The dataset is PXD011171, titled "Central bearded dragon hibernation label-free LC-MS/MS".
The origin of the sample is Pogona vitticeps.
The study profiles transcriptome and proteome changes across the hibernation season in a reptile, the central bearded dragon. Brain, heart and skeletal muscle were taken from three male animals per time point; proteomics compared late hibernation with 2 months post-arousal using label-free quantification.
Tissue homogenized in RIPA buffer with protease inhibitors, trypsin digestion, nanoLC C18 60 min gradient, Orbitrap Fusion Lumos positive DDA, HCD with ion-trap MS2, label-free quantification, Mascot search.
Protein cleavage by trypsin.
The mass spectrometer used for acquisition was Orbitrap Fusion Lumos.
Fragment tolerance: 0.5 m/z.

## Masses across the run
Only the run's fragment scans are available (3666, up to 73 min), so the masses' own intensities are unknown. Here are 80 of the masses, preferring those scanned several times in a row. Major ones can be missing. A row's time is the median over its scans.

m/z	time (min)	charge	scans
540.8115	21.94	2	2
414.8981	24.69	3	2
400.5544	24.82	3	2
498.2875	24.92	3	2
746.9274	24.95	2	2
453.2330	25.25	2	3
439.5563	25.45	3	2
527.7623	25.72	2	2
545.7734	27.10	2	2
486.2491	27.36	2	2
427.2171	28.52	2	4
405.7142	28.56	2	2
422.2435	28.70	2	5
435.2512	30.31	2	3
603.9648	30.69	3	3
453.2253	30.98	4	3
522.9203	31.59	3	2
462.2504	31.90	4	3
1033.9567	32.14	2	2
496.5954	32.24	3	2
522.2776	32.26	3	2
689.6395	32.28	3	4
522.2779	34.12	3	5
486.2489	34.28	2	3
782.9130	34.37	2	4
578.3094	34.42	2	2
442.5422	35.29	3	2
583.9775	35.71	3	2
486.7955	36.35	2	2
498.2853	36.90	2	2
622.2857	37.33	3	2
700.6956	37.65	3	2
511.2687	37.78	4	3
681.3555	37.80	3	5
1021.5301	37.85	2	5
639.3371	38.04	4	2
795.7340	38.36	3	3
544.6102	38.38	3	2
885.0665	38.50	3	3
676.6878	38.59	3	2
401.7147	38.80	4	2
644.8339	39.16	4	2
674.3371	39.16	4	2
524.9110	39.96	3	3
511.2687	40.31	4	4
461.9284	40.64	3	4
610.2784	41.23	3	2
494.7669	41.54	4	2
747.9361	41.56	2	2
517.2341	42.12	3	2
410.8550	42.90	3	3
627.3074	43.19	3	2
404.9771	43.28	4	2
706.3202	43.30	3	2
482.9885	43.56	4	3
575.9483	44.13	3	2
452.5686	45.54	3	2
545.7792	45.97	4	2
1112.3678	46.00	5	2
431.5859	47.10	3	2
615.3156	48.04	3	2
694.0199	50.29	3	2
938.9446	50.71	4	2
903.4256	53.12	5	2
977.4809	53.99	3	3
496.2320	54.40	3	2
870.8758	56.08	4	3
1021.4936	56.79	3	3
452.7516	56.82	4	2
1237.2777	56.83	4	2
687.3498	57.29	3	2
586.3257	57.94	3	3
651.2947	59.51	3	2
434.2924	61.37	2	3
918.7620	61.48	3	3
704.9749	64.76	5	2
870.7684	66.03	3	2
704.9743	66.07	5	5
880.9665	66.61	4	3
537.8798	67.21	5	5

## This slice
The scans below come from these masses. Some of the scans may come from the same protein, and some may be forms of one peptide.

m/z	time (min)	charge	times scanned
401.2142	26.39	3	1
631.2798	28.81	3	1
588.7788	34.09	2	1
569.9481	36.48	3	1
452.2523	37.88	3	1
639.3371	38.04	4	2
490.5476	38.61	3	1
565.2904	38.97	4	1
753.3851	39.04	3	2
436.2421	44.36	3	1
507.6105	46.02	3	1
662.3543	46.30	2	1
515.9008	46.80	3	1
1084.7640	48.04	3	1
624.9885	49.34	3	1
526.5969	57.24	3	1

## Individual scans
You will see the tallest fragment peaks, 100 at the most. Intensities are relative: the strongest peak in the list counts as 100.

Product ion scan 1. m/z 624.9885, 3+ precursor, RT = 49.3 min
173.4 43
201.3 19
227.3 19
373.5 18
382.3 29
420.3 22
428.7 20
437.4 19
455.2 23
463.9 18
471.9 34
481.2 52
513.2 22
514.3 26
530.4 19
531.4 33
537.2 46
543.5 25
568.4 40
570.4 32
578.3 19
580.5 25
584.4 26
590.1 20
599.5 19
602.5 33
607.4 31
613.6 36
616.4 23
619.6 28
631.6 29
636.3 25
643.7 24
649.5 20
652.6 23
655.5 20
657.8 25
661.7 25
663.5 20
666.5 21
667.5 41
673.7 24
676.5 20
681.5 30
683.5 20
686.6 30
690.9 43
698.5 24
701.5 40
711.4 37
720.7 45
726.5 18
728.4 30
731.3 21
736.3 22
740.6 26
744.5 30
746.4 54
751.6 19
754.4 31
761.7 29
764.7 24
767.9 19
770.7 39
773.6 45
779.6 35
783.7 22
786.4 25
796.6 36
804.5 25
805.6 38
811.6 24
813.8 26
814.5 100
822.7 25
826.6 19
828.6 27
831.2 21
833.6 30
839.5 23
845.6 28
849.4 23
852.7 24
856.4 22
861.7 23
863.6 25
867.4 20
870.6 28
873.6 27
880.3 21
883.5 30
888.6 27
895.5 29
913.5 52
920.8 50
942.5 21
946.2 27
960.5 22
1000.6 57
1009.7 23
Best match: KSKDATNQSVLMHVSLD (high)
Interpreted peaks: y7 at 814.5 | y9 at 1000.6 | y8 at 913.5 | y6 at 701.5 | b14++ at 770.7 | y5 at 570.4 | b7-NH3 at 728.4 | b6 at 631.6 | b16++ at 870.6 | b8 at 873.6 | b12++ at 652.6 | b9 at 960.5 | b8++ at 437.4 | b5 or b10++ at 530.4 | b7++ at 373.5

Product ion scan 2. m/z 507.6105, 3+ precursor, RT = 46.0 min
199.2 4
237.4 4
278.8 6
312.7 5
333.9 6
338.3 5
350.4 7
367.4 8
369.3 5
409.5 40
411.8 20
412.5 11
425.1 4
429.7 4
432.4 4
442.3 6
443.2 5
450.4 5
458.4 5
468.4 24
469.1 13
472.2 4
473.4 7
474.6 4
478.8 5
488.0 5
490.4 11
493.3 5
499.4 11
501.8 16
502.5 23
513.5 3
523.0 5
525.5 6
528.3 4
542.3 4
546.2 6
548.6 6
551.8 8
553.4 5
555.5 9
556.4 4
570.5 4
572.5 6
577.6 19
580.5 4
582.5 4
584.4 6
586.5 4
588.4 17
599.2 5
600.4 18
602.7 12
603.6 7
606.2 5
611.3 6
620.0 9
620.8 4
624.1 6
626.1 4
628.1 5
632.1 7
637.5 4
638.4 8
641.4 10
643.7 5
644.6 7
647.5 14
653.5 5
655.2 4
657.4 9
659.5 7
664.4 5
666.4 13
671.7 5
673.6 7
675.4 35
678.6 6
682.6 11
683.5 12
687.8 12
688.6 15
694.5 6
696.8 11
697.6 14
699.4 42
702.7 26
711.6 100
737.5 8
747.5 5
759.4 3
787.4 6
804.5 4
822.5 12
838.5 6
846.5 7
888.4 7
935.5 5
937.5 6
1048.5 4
Best match: VGTRGLDFSDRIGK (high)
Interpreted peaks: y13++ at 711.6 | b7 at 699.4 | y6 at 675.4 | y7++ at 411.8 | y5 at 588.4 | precursor-H2O+++ at 501.8 | y7 at 822.5 | b13++ at 687.8 | b11++ at 602.7 | y6-H2O at 657.4 | b8 at 846.5 | y4 at 473.4 | b6 at 584.4 | y8 at 937.5 | b10 at 1048.5

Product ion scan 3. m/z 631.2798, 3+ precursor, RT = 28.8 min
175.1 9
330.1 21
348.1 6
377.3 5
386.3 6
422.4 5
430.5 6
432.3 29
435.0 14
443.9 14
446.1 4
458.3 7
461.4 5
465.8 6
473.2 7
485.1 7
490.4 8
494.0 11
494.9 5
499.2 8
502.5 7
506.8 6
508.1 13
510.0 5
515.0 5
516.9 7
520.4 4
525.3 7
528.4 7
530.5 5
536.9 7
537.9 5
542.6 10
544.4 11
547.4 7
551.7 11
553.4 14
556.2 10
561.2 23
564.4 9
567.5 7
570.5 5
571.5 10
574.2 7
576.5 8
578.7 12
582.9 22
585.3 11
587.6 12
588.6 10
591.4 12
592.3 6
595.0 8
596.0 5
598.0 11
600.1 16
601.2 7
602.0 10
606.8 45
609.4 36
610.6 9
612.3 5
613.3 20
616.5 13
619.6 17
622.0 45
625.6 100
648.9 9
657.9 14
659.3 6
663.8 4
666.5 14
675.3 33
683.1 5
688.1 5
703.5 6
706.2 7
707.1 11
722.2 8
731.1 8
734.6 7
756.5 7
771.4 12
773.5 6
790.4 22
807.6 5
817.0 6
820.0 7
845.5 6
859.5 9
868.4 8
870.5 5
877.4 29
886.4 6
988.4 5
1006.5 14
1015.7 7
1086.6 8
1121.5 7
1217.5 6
Best match: ELREKDDESDNEGAER (high)
Interpreted peaks: precursor-H2O+++ at 625.6 | b10++ at 609.4 | y6 at 675.3 | y8 at 877.4 | y4 at 432.3 | y5 or y10++ at 561.2 | y7 at 790.4 | b7++ at 443.9 | b11++ at 666.5 | y9 at 1006.5 | b6 at 771.4 | b9++ at 551.7 | y1 at 175.1 | b15++ at 859.5 | b7-H2O at 868.4 | b4 at 528.4 | y10 at 1121.5 | b7 at 886.4 | b10 at 1217.5 | y9-H2O at 988.4

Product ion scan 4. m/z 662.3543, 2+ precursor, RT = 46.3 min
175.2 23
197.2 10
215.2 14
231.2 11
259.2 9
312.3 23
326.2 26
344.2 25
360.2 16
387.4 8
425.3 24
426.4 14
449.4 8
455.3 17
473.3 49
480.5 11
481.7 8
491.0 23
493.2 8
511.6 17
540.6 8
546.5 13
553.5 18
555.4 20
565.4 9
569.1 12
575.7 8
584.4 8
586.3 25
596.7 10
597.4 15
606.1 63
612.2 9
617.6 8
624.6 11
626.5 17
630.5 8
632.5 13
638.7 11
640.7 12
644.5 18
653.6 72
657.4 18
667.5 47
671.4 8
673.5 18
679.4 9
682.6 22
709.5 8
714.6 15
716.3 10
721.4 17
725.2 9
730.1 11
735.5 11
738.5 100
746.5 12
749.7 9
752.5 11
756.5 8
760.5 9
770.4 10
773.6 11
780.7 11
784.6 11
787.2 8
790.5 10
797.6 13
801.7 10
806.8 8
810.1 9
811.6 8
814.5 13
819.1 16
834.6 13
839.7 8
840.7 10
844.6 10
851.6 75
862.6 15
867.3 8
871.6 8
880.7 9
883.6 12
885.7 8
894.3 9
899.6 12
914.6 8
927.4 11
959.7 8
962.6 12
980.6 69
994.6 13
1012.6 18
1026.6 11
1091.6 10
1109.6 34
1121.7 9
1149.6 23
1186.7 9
Best match: (ac)-ATEELANKLHR (high)
Interpreted peaks: y6 at 738.5 | y7 at 851.6 | precursor-H2O++ at 653.6 | y8 at 980.6 | y10++ at 606.1 | b4 at 473.3 | y5 at 667.5 | y9 at 1109.6 | b3-H2O at 326.2 | b5 at 586.3 | b3 at 344.2 | y3 at 425.3 | y1 at 175.2 | y8++ at 491.0 | b10 at 1149.6 | y2 at 312.3 | y9++ at 555.4 | b6 at 657.4 | y4 at 553.5 | b9 at 1012.6 | y6-NH3 at 721.4 | b4-H2O at 455.3 | b2 at 215.2 | b9-H2O at 994.6 | y7-NH3 at 834.6 | y8-H2O at 962.6 | b8 at 899.6 | b2-H2O at 197.2 | y9-H2O at 1091.6

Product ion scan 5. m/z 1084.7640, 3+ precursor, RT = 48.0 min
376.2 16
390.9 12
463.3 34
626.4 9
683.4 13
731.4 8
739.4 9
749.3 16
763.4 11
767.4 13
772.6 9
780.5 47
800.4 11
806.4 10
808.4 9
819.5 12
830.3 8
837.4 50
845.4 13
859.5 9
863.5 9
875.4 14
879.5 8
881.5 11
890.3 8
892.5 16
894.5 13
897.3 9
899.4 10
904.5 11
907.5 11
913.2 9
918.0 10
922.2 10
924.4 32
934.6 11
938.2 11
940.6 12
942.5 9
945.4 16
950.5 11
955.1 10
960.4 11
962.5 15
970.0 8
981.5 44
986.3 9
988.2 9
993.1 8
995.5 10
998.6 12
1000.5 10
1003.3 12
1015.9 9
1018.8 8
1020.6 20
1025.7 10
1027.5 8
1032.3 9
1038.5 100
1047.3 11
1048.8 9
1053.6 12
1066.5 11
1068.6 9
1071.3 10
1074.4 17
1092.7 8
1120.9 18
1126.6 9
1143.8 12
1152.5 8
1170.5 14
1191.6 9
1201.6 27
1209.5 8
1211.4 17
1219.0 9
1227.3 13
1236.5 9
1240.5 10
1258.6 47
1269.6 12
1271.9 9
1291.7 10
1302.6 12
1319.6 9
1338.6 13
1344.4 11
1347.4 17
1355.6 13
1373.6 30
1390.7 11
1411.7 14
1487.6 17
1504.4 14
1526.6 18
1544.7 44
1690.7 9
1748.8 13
Best match: SGGGGGSSGYGSSGDGYNGFGNDGYGGSGPGYSGGSR (high)
Interpreted peaks: y12 at 1038.5 | y9 at 837.4 | y14 at 1258.6 | y8 at 780.5 | y11 at 981.5 | y17 at 1544.7 | y5 at 463.3 | y10 at 924.4 | y15 at 1373.6 | y13 at 1201.6 | y4 at 376.2 | b10-H2O at 749.3 | b15 at 1170.5 | y15-H2O at 1355.6 | y7 at 683.4 | y19 at 1748.8 | b22++ at 940.6 | y8++ at 390.9 | y8-NH3 at 763.4 | y10-NH3 at 907.5 | b20-H2O at 1690.7 | y6 at 626.4 | b15-H2O at 1152.5 | b16-H2O at 1209.5

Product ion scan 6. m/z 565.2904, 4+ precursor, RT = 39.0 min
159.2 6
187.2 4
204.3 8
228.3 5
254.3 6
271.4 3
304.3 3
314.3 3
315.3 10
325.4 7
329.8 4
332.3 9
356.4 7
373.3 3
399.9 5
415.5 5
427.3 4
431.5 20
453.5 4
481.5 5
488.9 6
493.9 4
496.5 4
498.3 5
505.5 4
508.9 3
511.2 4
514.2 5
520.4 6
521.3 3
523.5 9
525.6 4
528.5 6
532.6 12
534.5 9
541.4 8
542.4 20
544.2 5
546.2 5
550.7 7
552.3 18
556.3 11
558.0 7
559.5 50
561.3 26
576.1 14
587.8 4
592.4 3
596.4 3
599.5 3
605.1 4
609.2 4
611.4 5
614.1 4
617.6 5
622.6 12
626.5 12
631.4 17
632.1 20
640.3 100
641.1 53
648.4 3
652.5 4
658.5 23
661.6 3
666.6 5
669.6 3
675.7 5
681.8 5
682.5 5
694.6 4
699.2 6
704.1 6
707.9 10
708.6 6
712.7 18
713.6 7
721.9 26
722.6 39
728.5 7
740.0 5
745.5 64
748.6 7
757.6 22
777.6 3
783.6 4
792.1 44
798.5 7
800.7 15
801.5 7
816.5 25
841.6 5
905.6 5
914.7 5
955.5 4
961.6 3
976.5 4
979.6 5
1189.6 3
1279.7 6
Best match: RPAPKPEEASSEYASVQVQGK (high)
Interpreted peaks: b12++ at 640.3 | y7 at 745.5 | y5 at 559.5 | b15-H2O++ at 792.1 | b13++ at 721.9 | y8 at 816.5 | y6 at 658.5 | b14++ at 757.6 | y5-NH3 at 542.4 | y4 at 431.5 | b12-H2O++ at 631.4 | b11++ at 576.1 | b10++ at 532.6 | y3-NH3 or b6-H2O++ at 315.3 | y3 at 332.3 | b15+++ at 534.5 | b10-H2O++ at 523.5 | y2 at 204.3 | y5-H2O at 541.4 | b3 at 325.4 | y7-NH3 at 728.5 | b2 at 254.3 | b12 at 1279.7 | b8 at 905.6 | y9 at 979.6 | b17++ at 914.7 | b9 at 976.5 | y2-NH3 at 187.2 | y9-H2O at 961.6 | y3-H2O at 314.3

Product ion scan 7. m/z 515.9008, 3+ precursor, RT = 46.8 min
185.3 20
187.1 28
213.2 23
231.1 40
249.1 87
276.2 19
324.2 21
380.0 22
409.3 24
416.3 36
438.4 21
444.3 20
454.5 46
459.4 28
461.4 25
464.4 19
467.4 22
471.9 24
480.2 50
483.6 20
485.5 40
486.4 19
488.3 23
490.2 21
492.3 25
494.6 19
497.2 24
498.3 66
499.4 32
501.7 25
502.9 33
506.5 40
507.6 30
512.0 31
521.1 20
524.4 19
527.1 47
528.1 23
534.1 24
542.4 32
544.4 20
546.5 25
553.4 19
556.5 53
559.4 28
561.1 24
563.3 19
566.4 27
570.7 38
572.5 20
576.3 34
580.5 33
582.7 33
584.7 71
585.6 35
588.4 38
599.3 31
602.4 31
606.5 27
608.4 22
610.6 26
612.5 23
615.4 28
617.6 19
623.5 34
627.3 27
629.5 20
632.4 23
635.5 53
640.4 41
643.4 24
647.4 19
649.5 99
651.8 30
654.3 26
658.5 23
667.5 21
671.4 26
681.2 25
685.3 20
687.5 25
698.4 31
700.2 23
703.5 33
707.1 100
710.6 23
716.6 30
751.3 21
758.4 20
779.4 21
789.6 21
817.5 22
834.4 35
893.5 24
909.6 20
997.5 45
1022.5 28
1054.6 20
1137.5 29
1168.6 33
Best match: FKKLADMYGGGEDD (high)
Interpreted peaks: b13++ at 707.1 | b12++ at 649.5 | y2 at 249.1 | b11++ at 584.7 | b10++ at 556.5 | b8 at 997.5 | b5 at 588.4 | b7 at 834.4 | b11 at 1168.6 | b6 at 703.5 | b9 at 1054.6 | b2 at 276.2

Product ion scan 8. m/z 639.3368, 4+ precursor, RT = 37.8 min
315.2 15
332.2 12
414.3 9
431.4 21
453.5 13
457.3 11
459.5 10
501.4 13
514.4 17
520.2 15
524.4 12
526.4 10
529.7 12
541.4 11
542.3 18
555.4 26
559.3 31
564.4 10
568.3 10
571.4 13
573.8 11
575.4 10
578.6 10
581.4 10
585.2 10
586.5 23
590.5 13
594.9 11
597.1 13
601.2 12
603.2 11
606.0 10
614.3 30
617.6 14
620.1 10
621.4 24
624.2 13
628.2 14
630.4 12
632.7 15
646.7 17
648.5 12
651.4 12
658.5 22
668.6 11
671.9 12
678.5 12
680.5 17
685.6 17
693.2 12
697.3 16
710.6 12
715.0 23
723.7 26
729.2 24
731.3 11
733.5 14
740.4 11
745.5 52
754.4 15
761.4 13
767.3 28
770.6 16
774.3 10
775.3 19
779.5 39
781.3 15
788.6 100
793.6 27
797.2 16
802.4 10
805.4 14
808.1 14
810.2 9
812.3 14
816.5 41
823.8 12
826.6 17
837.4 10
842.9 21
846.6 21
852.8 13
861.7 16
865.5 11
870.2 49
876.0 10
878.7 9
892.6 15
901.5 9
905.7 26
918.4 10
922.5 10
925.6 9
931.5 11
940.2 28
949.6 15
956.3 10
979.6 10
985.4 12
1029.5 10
Against scan 6, the neutral mass is about 296.19 Da heavier. Shared peaks include that scan's y3, y4, y5, y6, y7, y8 and y9. Shifted by that mass, divided by the ion's charge: scan 6's b3 to 621.4 (b6 here), b10++ to 680.5 (b13++ here), b12++ to 788.6 (b15++ here), b13++ to 870.2 (b16++ here), b14++ to 905.7 (b17++ here).
Best match: APKRPAPKPEEASSEYASVQVQGK (high)
Interpreted peaks: b15++ at 788.6 | y7 at 745.5 | b16++ at 870.2 | y8 at 816.5 | b15-H2O++ at 779.5 | y5 at 559.3 | b17++ at 905.7 | b6 at 621.4 | y6 at 658.5 | b8 at 846.6 | y4 at 431.4 | b13++ at 680.5 | y3 at 332.2 | y9 at 979.6

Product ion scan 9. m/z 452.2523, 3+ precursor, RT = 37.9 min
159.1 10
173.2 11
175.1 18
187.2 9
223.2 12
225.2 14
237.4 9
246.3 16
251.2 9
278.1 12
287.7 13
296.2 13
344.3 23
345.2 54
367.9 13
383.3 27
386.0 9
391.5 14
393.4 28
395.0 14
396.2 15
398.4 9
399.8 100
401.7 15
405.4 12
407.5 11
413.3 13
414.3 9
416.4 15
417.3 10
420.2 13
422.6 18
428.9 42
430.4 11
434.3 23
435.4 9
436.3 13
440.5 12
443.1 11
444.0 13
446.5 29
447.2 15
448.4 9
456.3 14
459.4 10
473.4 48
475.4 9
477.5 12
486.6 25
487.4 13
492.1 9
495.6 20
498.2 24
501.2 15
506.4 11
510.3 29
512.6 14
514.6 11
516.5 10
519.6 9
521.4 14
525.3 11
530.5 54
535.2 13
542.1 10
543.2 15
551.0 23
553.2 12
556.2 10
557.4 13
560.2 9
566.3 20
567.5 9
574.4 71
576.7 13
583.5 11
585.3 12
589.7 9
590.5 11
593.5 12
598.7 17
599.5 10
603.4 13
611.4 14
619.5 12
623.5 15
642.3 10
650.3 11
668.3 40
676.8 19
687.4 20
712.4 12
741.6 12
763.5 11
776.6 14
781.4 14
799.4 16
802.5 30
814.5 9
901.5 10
Best match: ASHSAVDITKVAR (high)
Interpreted peaks: y11+++ at 399.8 | y5 at 574.4 | y10++ at 530.5 | y3 at 345.2 | y4 at 473.4 | y12+++ at 428.9 | b7 at 668.3 | y7 at 802.5 | b4 at 383.3 | y6++ at 344.3 | y6 at 687.4 | y1 at 175.1 | y2 at 246.3 | y4-NH3 at 456.3 | b8 at 781.4 | y5-NH3 at 557.4 | b3 at 296.2 | b3-H2O at 278.1 | b6 at 553.2 | y8 at 901.5 | b2 at 159.1

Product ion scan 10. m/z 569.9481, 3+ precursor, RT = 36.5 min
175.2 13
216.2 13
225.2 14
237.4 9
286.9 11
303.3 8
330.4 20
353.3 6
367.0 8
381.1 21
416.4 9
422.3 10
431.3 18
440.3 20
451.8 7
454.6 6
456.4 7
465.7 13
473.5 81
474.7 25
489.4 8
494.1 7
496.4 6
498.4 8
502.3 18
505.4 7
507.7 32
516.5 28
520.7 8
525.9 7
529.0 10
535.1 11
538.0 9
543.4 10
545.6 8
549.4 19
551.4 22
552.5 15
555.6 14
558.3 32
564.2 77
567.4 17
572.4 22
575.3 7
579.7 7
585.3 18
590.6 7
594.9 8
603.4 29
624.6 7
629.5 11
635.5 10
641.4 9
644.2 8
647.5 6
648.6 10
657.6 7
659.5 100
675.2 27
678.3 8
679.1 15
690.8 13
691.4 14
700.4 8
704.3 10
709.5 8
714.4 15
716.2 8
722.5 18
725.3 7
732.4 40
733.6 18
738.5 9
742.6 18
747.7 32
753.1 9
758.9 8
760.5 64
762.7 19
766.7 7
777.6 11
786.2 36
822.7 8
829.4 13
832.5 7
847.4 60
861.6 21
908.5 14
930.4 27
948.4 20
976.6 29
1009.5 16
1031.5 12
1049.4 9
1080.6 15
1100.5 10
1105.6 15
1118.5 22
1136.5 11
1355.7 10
Best match: HSQSYEDTTSVGLKR (high)
Interpreted peaks: y6 at 659.5 | y4 at 473.5 | precursor-H2O+++ at 564.2 | y7 at 760.5 | b7 at 847.4 | b6 at 732.4 | y14++ at 786.2 | y9 at 976.6 | b5 at 603.4 | b8-H2O at 930.4 | b10-H2O at 1118.5 | y5 at 572.4 | y8 at 861.6 | y7++ at 381.1 | b8 at 948.4 | b4 at 440.3 | y6++ at 330.4 | b6 isotope at 733.6 | y8++ at 431.3 | y13++ at 742.6 | b5-H2O at 585.3 | y10 at 1105.6 | b2 at 225.2 | b7-H2O at 829.4 | y1 at 175.2 | b9-H2O at 1031.5 | y5++ at 286.9 | b10 at 1136.5 | b4-H2O or y8-H2O++ at 422.3 | y12 at 1355.7 | a6 at 704.3 | b9 at 1049.4 | y3 at 416.4 | y4++ at 237.4 | y2 at 303.3 | b6++ at 367.0 | y4-NH3 at 456.4 | a5 at 575.3 | b3 at 353.3

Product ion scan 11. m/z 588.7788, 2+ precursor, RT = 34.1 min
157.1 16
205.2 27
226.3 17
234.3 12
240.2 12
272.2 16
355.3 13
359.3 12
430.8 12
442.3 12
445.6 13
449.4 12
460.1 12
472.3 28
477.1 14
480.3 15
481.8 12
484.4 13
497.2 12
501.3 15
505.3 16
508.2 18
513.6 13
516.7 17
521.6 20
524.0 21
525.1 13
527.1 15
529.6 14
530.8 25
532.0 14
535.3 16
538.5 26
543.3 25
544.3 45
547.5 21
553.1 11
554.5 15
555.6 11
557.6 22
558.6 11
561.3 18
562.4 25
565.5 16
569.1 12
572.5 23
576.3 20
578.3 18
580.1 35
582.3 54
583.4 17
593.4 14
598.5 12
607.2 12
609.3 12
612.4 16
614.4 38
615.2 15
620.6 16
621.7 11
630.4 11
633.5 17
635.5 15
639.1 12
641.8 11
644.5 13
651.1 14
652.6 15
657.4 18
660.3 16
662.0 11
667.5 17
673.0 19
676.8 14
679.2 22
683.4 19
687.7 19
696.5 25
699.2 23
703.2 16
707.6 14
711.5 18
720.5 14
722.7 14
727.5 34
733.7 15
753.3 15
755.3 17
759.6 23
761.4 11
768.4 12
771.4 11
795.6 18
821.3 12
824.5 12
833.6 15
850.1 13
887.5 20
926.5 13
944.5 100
Best match: TMGC(cam)LAATHSK (high)
Interpreted peaks: y9 at 944.5 | y6 at 614.4 | precursor-H2O++ at 580.1 | y7 at 727.5 | y4 at 472.3 | a2 at 205.2 | y5 at 543.3 | y8 at 887.5 | b3-H2O or y5++ at 272.2 | y6 isotope at 615.2 | y2 at 234.3

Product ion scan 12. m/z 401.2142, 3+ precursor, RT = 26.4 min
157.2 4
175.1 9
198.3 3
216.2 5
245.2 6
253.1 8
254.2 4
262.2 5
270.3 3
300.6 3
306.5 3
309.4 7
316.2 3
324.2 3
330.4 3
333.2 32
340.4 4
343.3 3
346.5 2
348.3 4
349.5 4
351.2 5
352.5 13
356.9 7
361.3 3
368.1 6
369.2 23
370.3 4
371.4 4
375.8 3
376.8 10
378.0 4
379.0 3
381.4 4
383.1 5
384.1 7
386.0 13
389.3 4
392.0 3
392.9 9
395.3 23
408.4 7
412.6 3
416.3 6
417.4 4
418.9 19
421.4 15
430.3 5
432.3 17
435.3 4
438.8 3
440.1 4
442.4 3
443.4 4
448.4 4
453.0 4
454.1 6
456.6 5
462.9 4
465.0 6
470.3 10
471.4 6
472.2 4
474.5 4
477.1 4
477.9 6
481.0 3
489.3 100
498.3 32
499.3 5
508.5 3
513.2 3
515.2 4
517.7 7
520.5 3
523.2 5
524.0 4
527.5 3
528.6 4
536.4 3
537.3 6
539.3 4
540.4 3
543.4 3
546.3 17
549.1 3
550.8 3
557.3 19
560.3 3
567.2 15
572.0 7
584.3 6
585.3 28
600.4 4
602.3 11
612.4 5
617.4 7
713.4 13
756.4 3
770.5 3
Best match: RPDESKGVASR (high)
Interpreted peaks: y5 at 489.3 | b4 at 498.3 | y3 at 333.2 | b5 at 585.3 | b3 at 369.2 | precursor-H2O+++ at 395.3 | y4 at 432.3 | b5-H2O at 567.2 | b6 at 713.4 | y7++ at 352.5 | b7++ at 386.0 | b7-H2O++ at 376.8 | y1 at 175.1 | y6 at 617.4 | y2 at 262.2 | b4 isotope at 499.3 | b3 isotope at 370.3 | b7 at 770.5

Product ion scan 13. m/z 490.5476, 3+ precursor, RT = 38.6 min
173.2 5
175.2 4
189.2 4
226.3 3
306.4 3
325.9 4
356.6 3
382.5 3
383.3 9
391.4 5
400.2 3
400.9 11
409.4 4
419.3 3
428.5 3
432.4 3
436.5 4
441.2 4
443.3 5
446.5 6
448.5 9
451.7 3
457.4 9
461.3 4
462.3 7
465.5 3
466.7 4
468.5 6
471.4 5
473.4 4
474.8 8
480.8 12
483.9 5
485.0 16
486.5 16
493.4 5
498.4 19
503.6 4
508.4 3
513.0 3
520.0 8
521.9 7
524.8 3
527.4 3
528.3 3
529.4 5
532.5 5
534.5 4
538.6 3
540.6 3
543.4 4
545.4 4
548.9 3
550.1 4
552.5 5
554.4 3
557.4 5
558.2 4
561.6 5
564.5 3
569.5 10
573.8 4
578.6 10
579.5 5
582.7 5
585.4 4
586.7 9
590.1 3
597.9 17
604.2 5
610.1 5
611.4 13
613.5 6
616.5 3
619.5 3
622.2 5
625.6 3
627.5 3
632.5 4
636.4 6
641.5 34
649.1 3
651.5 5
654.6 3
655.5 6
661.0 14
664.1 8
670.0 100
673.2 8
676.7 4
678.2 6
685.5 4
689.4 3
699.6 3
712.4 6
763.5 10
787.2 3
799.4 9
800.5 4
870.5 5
Best match: MGSGVDRMGSGMER (high)
Interpreted peaks: y13++ at 670.0 | y12++ at 641.5 | y11++ at 597.9 | precursor-H2O+++ at 485.0 | y13-H2O++ at 661.0 | b10-H2O++ at 480.8 | y10++ at 569.5 | y9++ at 520.0 | y1 at 175.2 | b2 at 189.2

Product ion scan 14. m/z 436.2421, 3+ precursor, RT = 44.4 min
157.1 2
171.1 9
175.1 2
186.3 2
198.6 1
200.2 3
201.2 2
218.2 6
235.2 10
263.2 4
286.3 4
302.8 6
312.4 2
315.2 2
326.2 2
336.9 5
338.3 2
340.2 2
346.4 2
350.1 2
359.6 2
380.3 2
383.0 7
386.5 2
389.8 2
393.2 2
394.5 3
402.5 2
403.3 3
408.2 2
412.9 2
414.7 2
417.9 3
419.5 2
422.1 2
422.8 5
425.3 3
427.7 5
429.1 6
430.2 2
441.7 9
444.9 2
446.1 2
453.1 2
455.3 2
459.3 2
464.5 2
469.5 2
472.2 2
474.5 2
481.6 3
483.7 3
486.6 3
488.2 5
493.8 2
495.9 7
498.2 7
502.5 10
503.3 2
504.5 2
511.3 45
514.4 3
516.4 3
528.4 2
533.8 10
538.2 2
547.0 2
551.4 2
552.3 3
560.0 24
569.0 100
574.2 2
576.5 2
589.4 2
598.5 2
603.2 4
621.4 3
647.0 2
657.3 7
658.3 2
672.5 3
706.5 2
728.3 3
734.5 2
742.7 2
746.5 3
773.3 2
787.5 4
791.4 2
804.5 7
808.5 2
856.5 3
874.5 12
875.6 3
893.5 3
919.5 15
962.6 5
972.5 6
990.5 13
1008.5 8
Best match: GLDFSDRIGKAK (high)
Interpreted peaks: y10++ at 569.0 | y9++ at 511.3 | y10-H2O++ at 560.0 | y8 at 874.5 | y9-H2O++ or b5-H2O at 502.5 | b2 at 171.1 | y2 at 218.2 | y6++ at 336.9 | y7 at 787.5 | y6 at 672.5 | y4 at 403.3 | y8 isotope at 875.6 | y5 at 516.4 | b7 at 791.4

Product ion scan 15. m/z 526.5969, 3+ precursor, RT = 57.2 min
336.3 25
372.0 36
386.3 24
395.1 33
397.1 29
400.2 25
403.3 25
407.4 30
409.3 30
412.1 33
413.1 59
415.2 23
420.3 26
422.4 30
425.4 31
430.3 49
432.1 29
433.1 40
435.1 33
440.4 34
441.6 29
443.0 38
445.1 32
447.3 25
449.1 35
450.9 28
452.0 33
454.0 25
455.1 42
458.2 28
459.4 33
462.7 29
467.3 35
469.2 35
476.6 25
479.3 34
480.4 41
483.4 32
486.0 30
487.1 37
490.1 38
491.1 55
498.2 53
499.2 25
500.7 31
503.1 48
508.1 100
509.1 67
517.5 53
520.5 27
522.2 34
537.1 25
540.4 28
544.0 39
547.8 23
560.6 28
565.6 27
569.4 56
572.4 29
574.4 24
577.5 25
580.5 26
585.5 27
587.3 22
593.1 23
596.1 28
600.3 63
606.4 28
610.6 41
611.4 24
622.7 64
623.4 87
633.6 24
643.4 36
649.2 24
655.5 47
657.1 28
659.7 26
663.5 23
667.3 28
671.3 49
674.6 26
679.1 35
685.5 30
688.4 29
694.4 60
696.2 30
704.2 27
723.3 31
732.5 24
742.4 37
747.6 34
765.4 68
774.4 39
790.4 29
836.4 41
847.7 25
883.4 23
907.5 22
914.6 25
Best match: MGAVAVAAAAAATSMER (high)
Interpreted peaks: y5 at 623.4 | y7 at 765.4 | b7 at 600.3 | y6 at 694.4 | b8 at 671.3 | y13++ at 610.6 | y8 at 836.4 | b11++ at 443.0 | b9 at 742.4 | y4 at 522.2 | y3 at 435.1 | b10++ at 407.4 | b14++ or a7 at 572.4 | b8++ at 336.3 | y9 at 907.5

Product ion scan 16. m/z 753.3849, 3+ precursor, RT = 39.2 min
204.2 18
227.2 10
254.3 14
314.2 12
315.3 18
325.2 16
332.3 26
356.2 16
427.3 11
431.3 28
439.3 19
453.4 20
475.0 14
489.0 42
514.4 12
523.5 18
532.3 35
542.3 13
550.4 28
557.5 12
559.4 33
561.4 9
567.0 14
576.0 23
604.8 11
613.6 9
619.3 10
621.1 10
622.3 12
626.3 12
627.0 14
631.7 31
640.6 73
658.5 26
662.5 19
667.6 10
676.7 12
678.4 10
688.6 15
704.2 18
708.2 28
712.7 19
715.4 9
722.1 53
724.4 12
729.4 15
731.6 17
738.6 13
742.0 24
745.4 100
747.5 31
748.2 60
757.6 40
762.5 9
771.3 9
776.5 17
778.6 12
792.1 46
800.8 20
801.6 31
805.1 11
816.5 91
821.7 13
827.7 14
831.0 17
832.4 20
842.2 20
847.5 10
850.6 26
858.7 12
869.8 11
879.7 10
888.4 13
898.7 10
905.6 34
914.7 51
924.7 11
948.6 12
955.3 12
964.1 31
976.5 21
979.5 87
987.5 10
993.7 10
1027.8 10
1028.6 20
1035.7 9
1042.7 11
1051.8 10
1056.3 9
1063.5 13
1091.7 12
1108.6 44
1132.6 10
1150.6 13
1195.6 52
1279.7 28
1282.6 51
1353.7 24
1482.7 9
The same neutral mass as scan 6, at another charge and at about the same time. Recurring here: that scan's y2, y3, y4, y5, y6, y7, y8 and y9.
Best match: RPAPKPEEASSEYASVQVQGK (high)
Interpreted peaks: y7 at 745.4 | y8 at 816.5 | y9 at 979.5 | b12++ at 640.6 | b13++ at 722.1 | y11 at 1195.6 | b17++ at 914.7 | y12 at 1282.6 | b15-H2O++ at 792.1 | y10 at 1108.6 | b9++ at 489.0 | b14++ at 757.6 | b10++ at 532.3 | b8 at 905.6 | y5 at 559.4 | b18++ at 964.1 | precursor-H2O+++ at 747.5 | y4 at 431.3 | b12 at 1279.7 | b5 at 550.4 | y3 at 332.3 | y6 at 658.5 | b16++ at 850.6 | y14++ at 742.0 | y13 at 1353.7 | b11++ at 576.0 | b9 at 976.5 | b8++ at 453.4 | b10-H2O++ at 523.5 | y2 at 204.2 | b7 at 776.5 | b3 at 325.2 | b2 at 254.3 | y5-NH3 at 542.3 | b11 at 1150.6 | b10 at 1063.5 | y3-H2O at 314.2 | a9 at 948.6 | b11-H2O at 1132.6 | y20++ at 1051.8 | y14 at 1482.7

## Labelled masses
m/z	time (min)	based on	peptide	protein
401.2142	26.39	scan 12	RPDESKGVASR	GPHN
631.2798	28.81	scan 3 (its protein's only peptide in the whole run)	ELREKDDESDNEGAER	STX4 (rests on one peptide)
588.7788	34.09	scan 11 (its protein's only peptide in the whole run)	TMGC(cam)LAATHSK	ABAT (rests on one peptide)
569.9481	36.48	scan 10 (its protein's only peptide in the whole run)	HSQSYEDTTSVGLKR	KCNJ16 (rests on one peptide)
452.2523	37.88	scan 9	ASHSAVDITKVAR	GPHN
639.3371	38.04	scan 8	APKRPAPKPEEASSEYASVQVQGK	Tyrosine-protein phosphatase non-receptor type substrate 1-like (A0ABM5G532)
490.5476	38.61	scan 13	MGSGVDRMGSGMER	HNRNPM
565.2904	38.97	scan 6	RPAPKPEEASSEYASVQVQGK	Tyrosine-protein phosphatase non-receptor type substrate 1-like (A0ABM5G532)
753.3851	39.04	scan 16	RPAPKPEEASSEYASVQVQGK	Tyrosine-protein phosphatase non-receptor type substrate 1-like (A0ABM5G532)
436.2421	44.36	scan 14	GLDFSDRIGKAK	DCTN2
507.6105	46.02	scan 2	VGTRGLDFSDRIGK	DCTN2
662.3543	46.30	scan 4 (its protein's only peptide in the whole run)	(ac)-ATEELANKLHR	EFHD2 (rests on one peptide)
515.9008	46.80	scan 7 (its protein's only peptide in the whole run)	FKKLADMYGGGEDD	CDH4 (rests on one peptide)
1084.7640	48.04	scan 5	SGGGGGSSGYGSSGDGYNGFGNDGYGGSGPGYSGGSR	HNRNPA1
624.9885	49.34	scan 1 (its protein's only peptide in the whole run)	KSKDATNQSVLMHVSLD	ATAD1 (rests on one peptide)
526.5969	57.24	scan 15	MGAVAVAAAAAATSMER	HNRNPM

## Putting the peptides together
- Scans 2 and 14: 2 peptides of Dynactin subunit 2 (DCTN2, A0A6J0SCQ9). These scans cover residues 62-77 of its 404 residues.
- Scans 6, 8 and 16: 2 peptides of Tyrosine-protein phosphatase non-receptor type substrate 1-like (LOC110086039, A0ABM5G532). These scans cover residues 473-496 of its 496 residues.
- Scans 9 and 12: 2 peptides of Gephyrin isoform X1 (GPHN, A0ABM5F9V6). These scans cover residues 408-418 and 494-506 of its 928 residues.
- Scans 13 and 15: 2 peptides of Heterogeneous nuclear ribonucleoprotein M isoform X2 (HNRNPM, A0A6J0SJE8). These scans cover residues 467-480 and 599-615 of its 755 residues.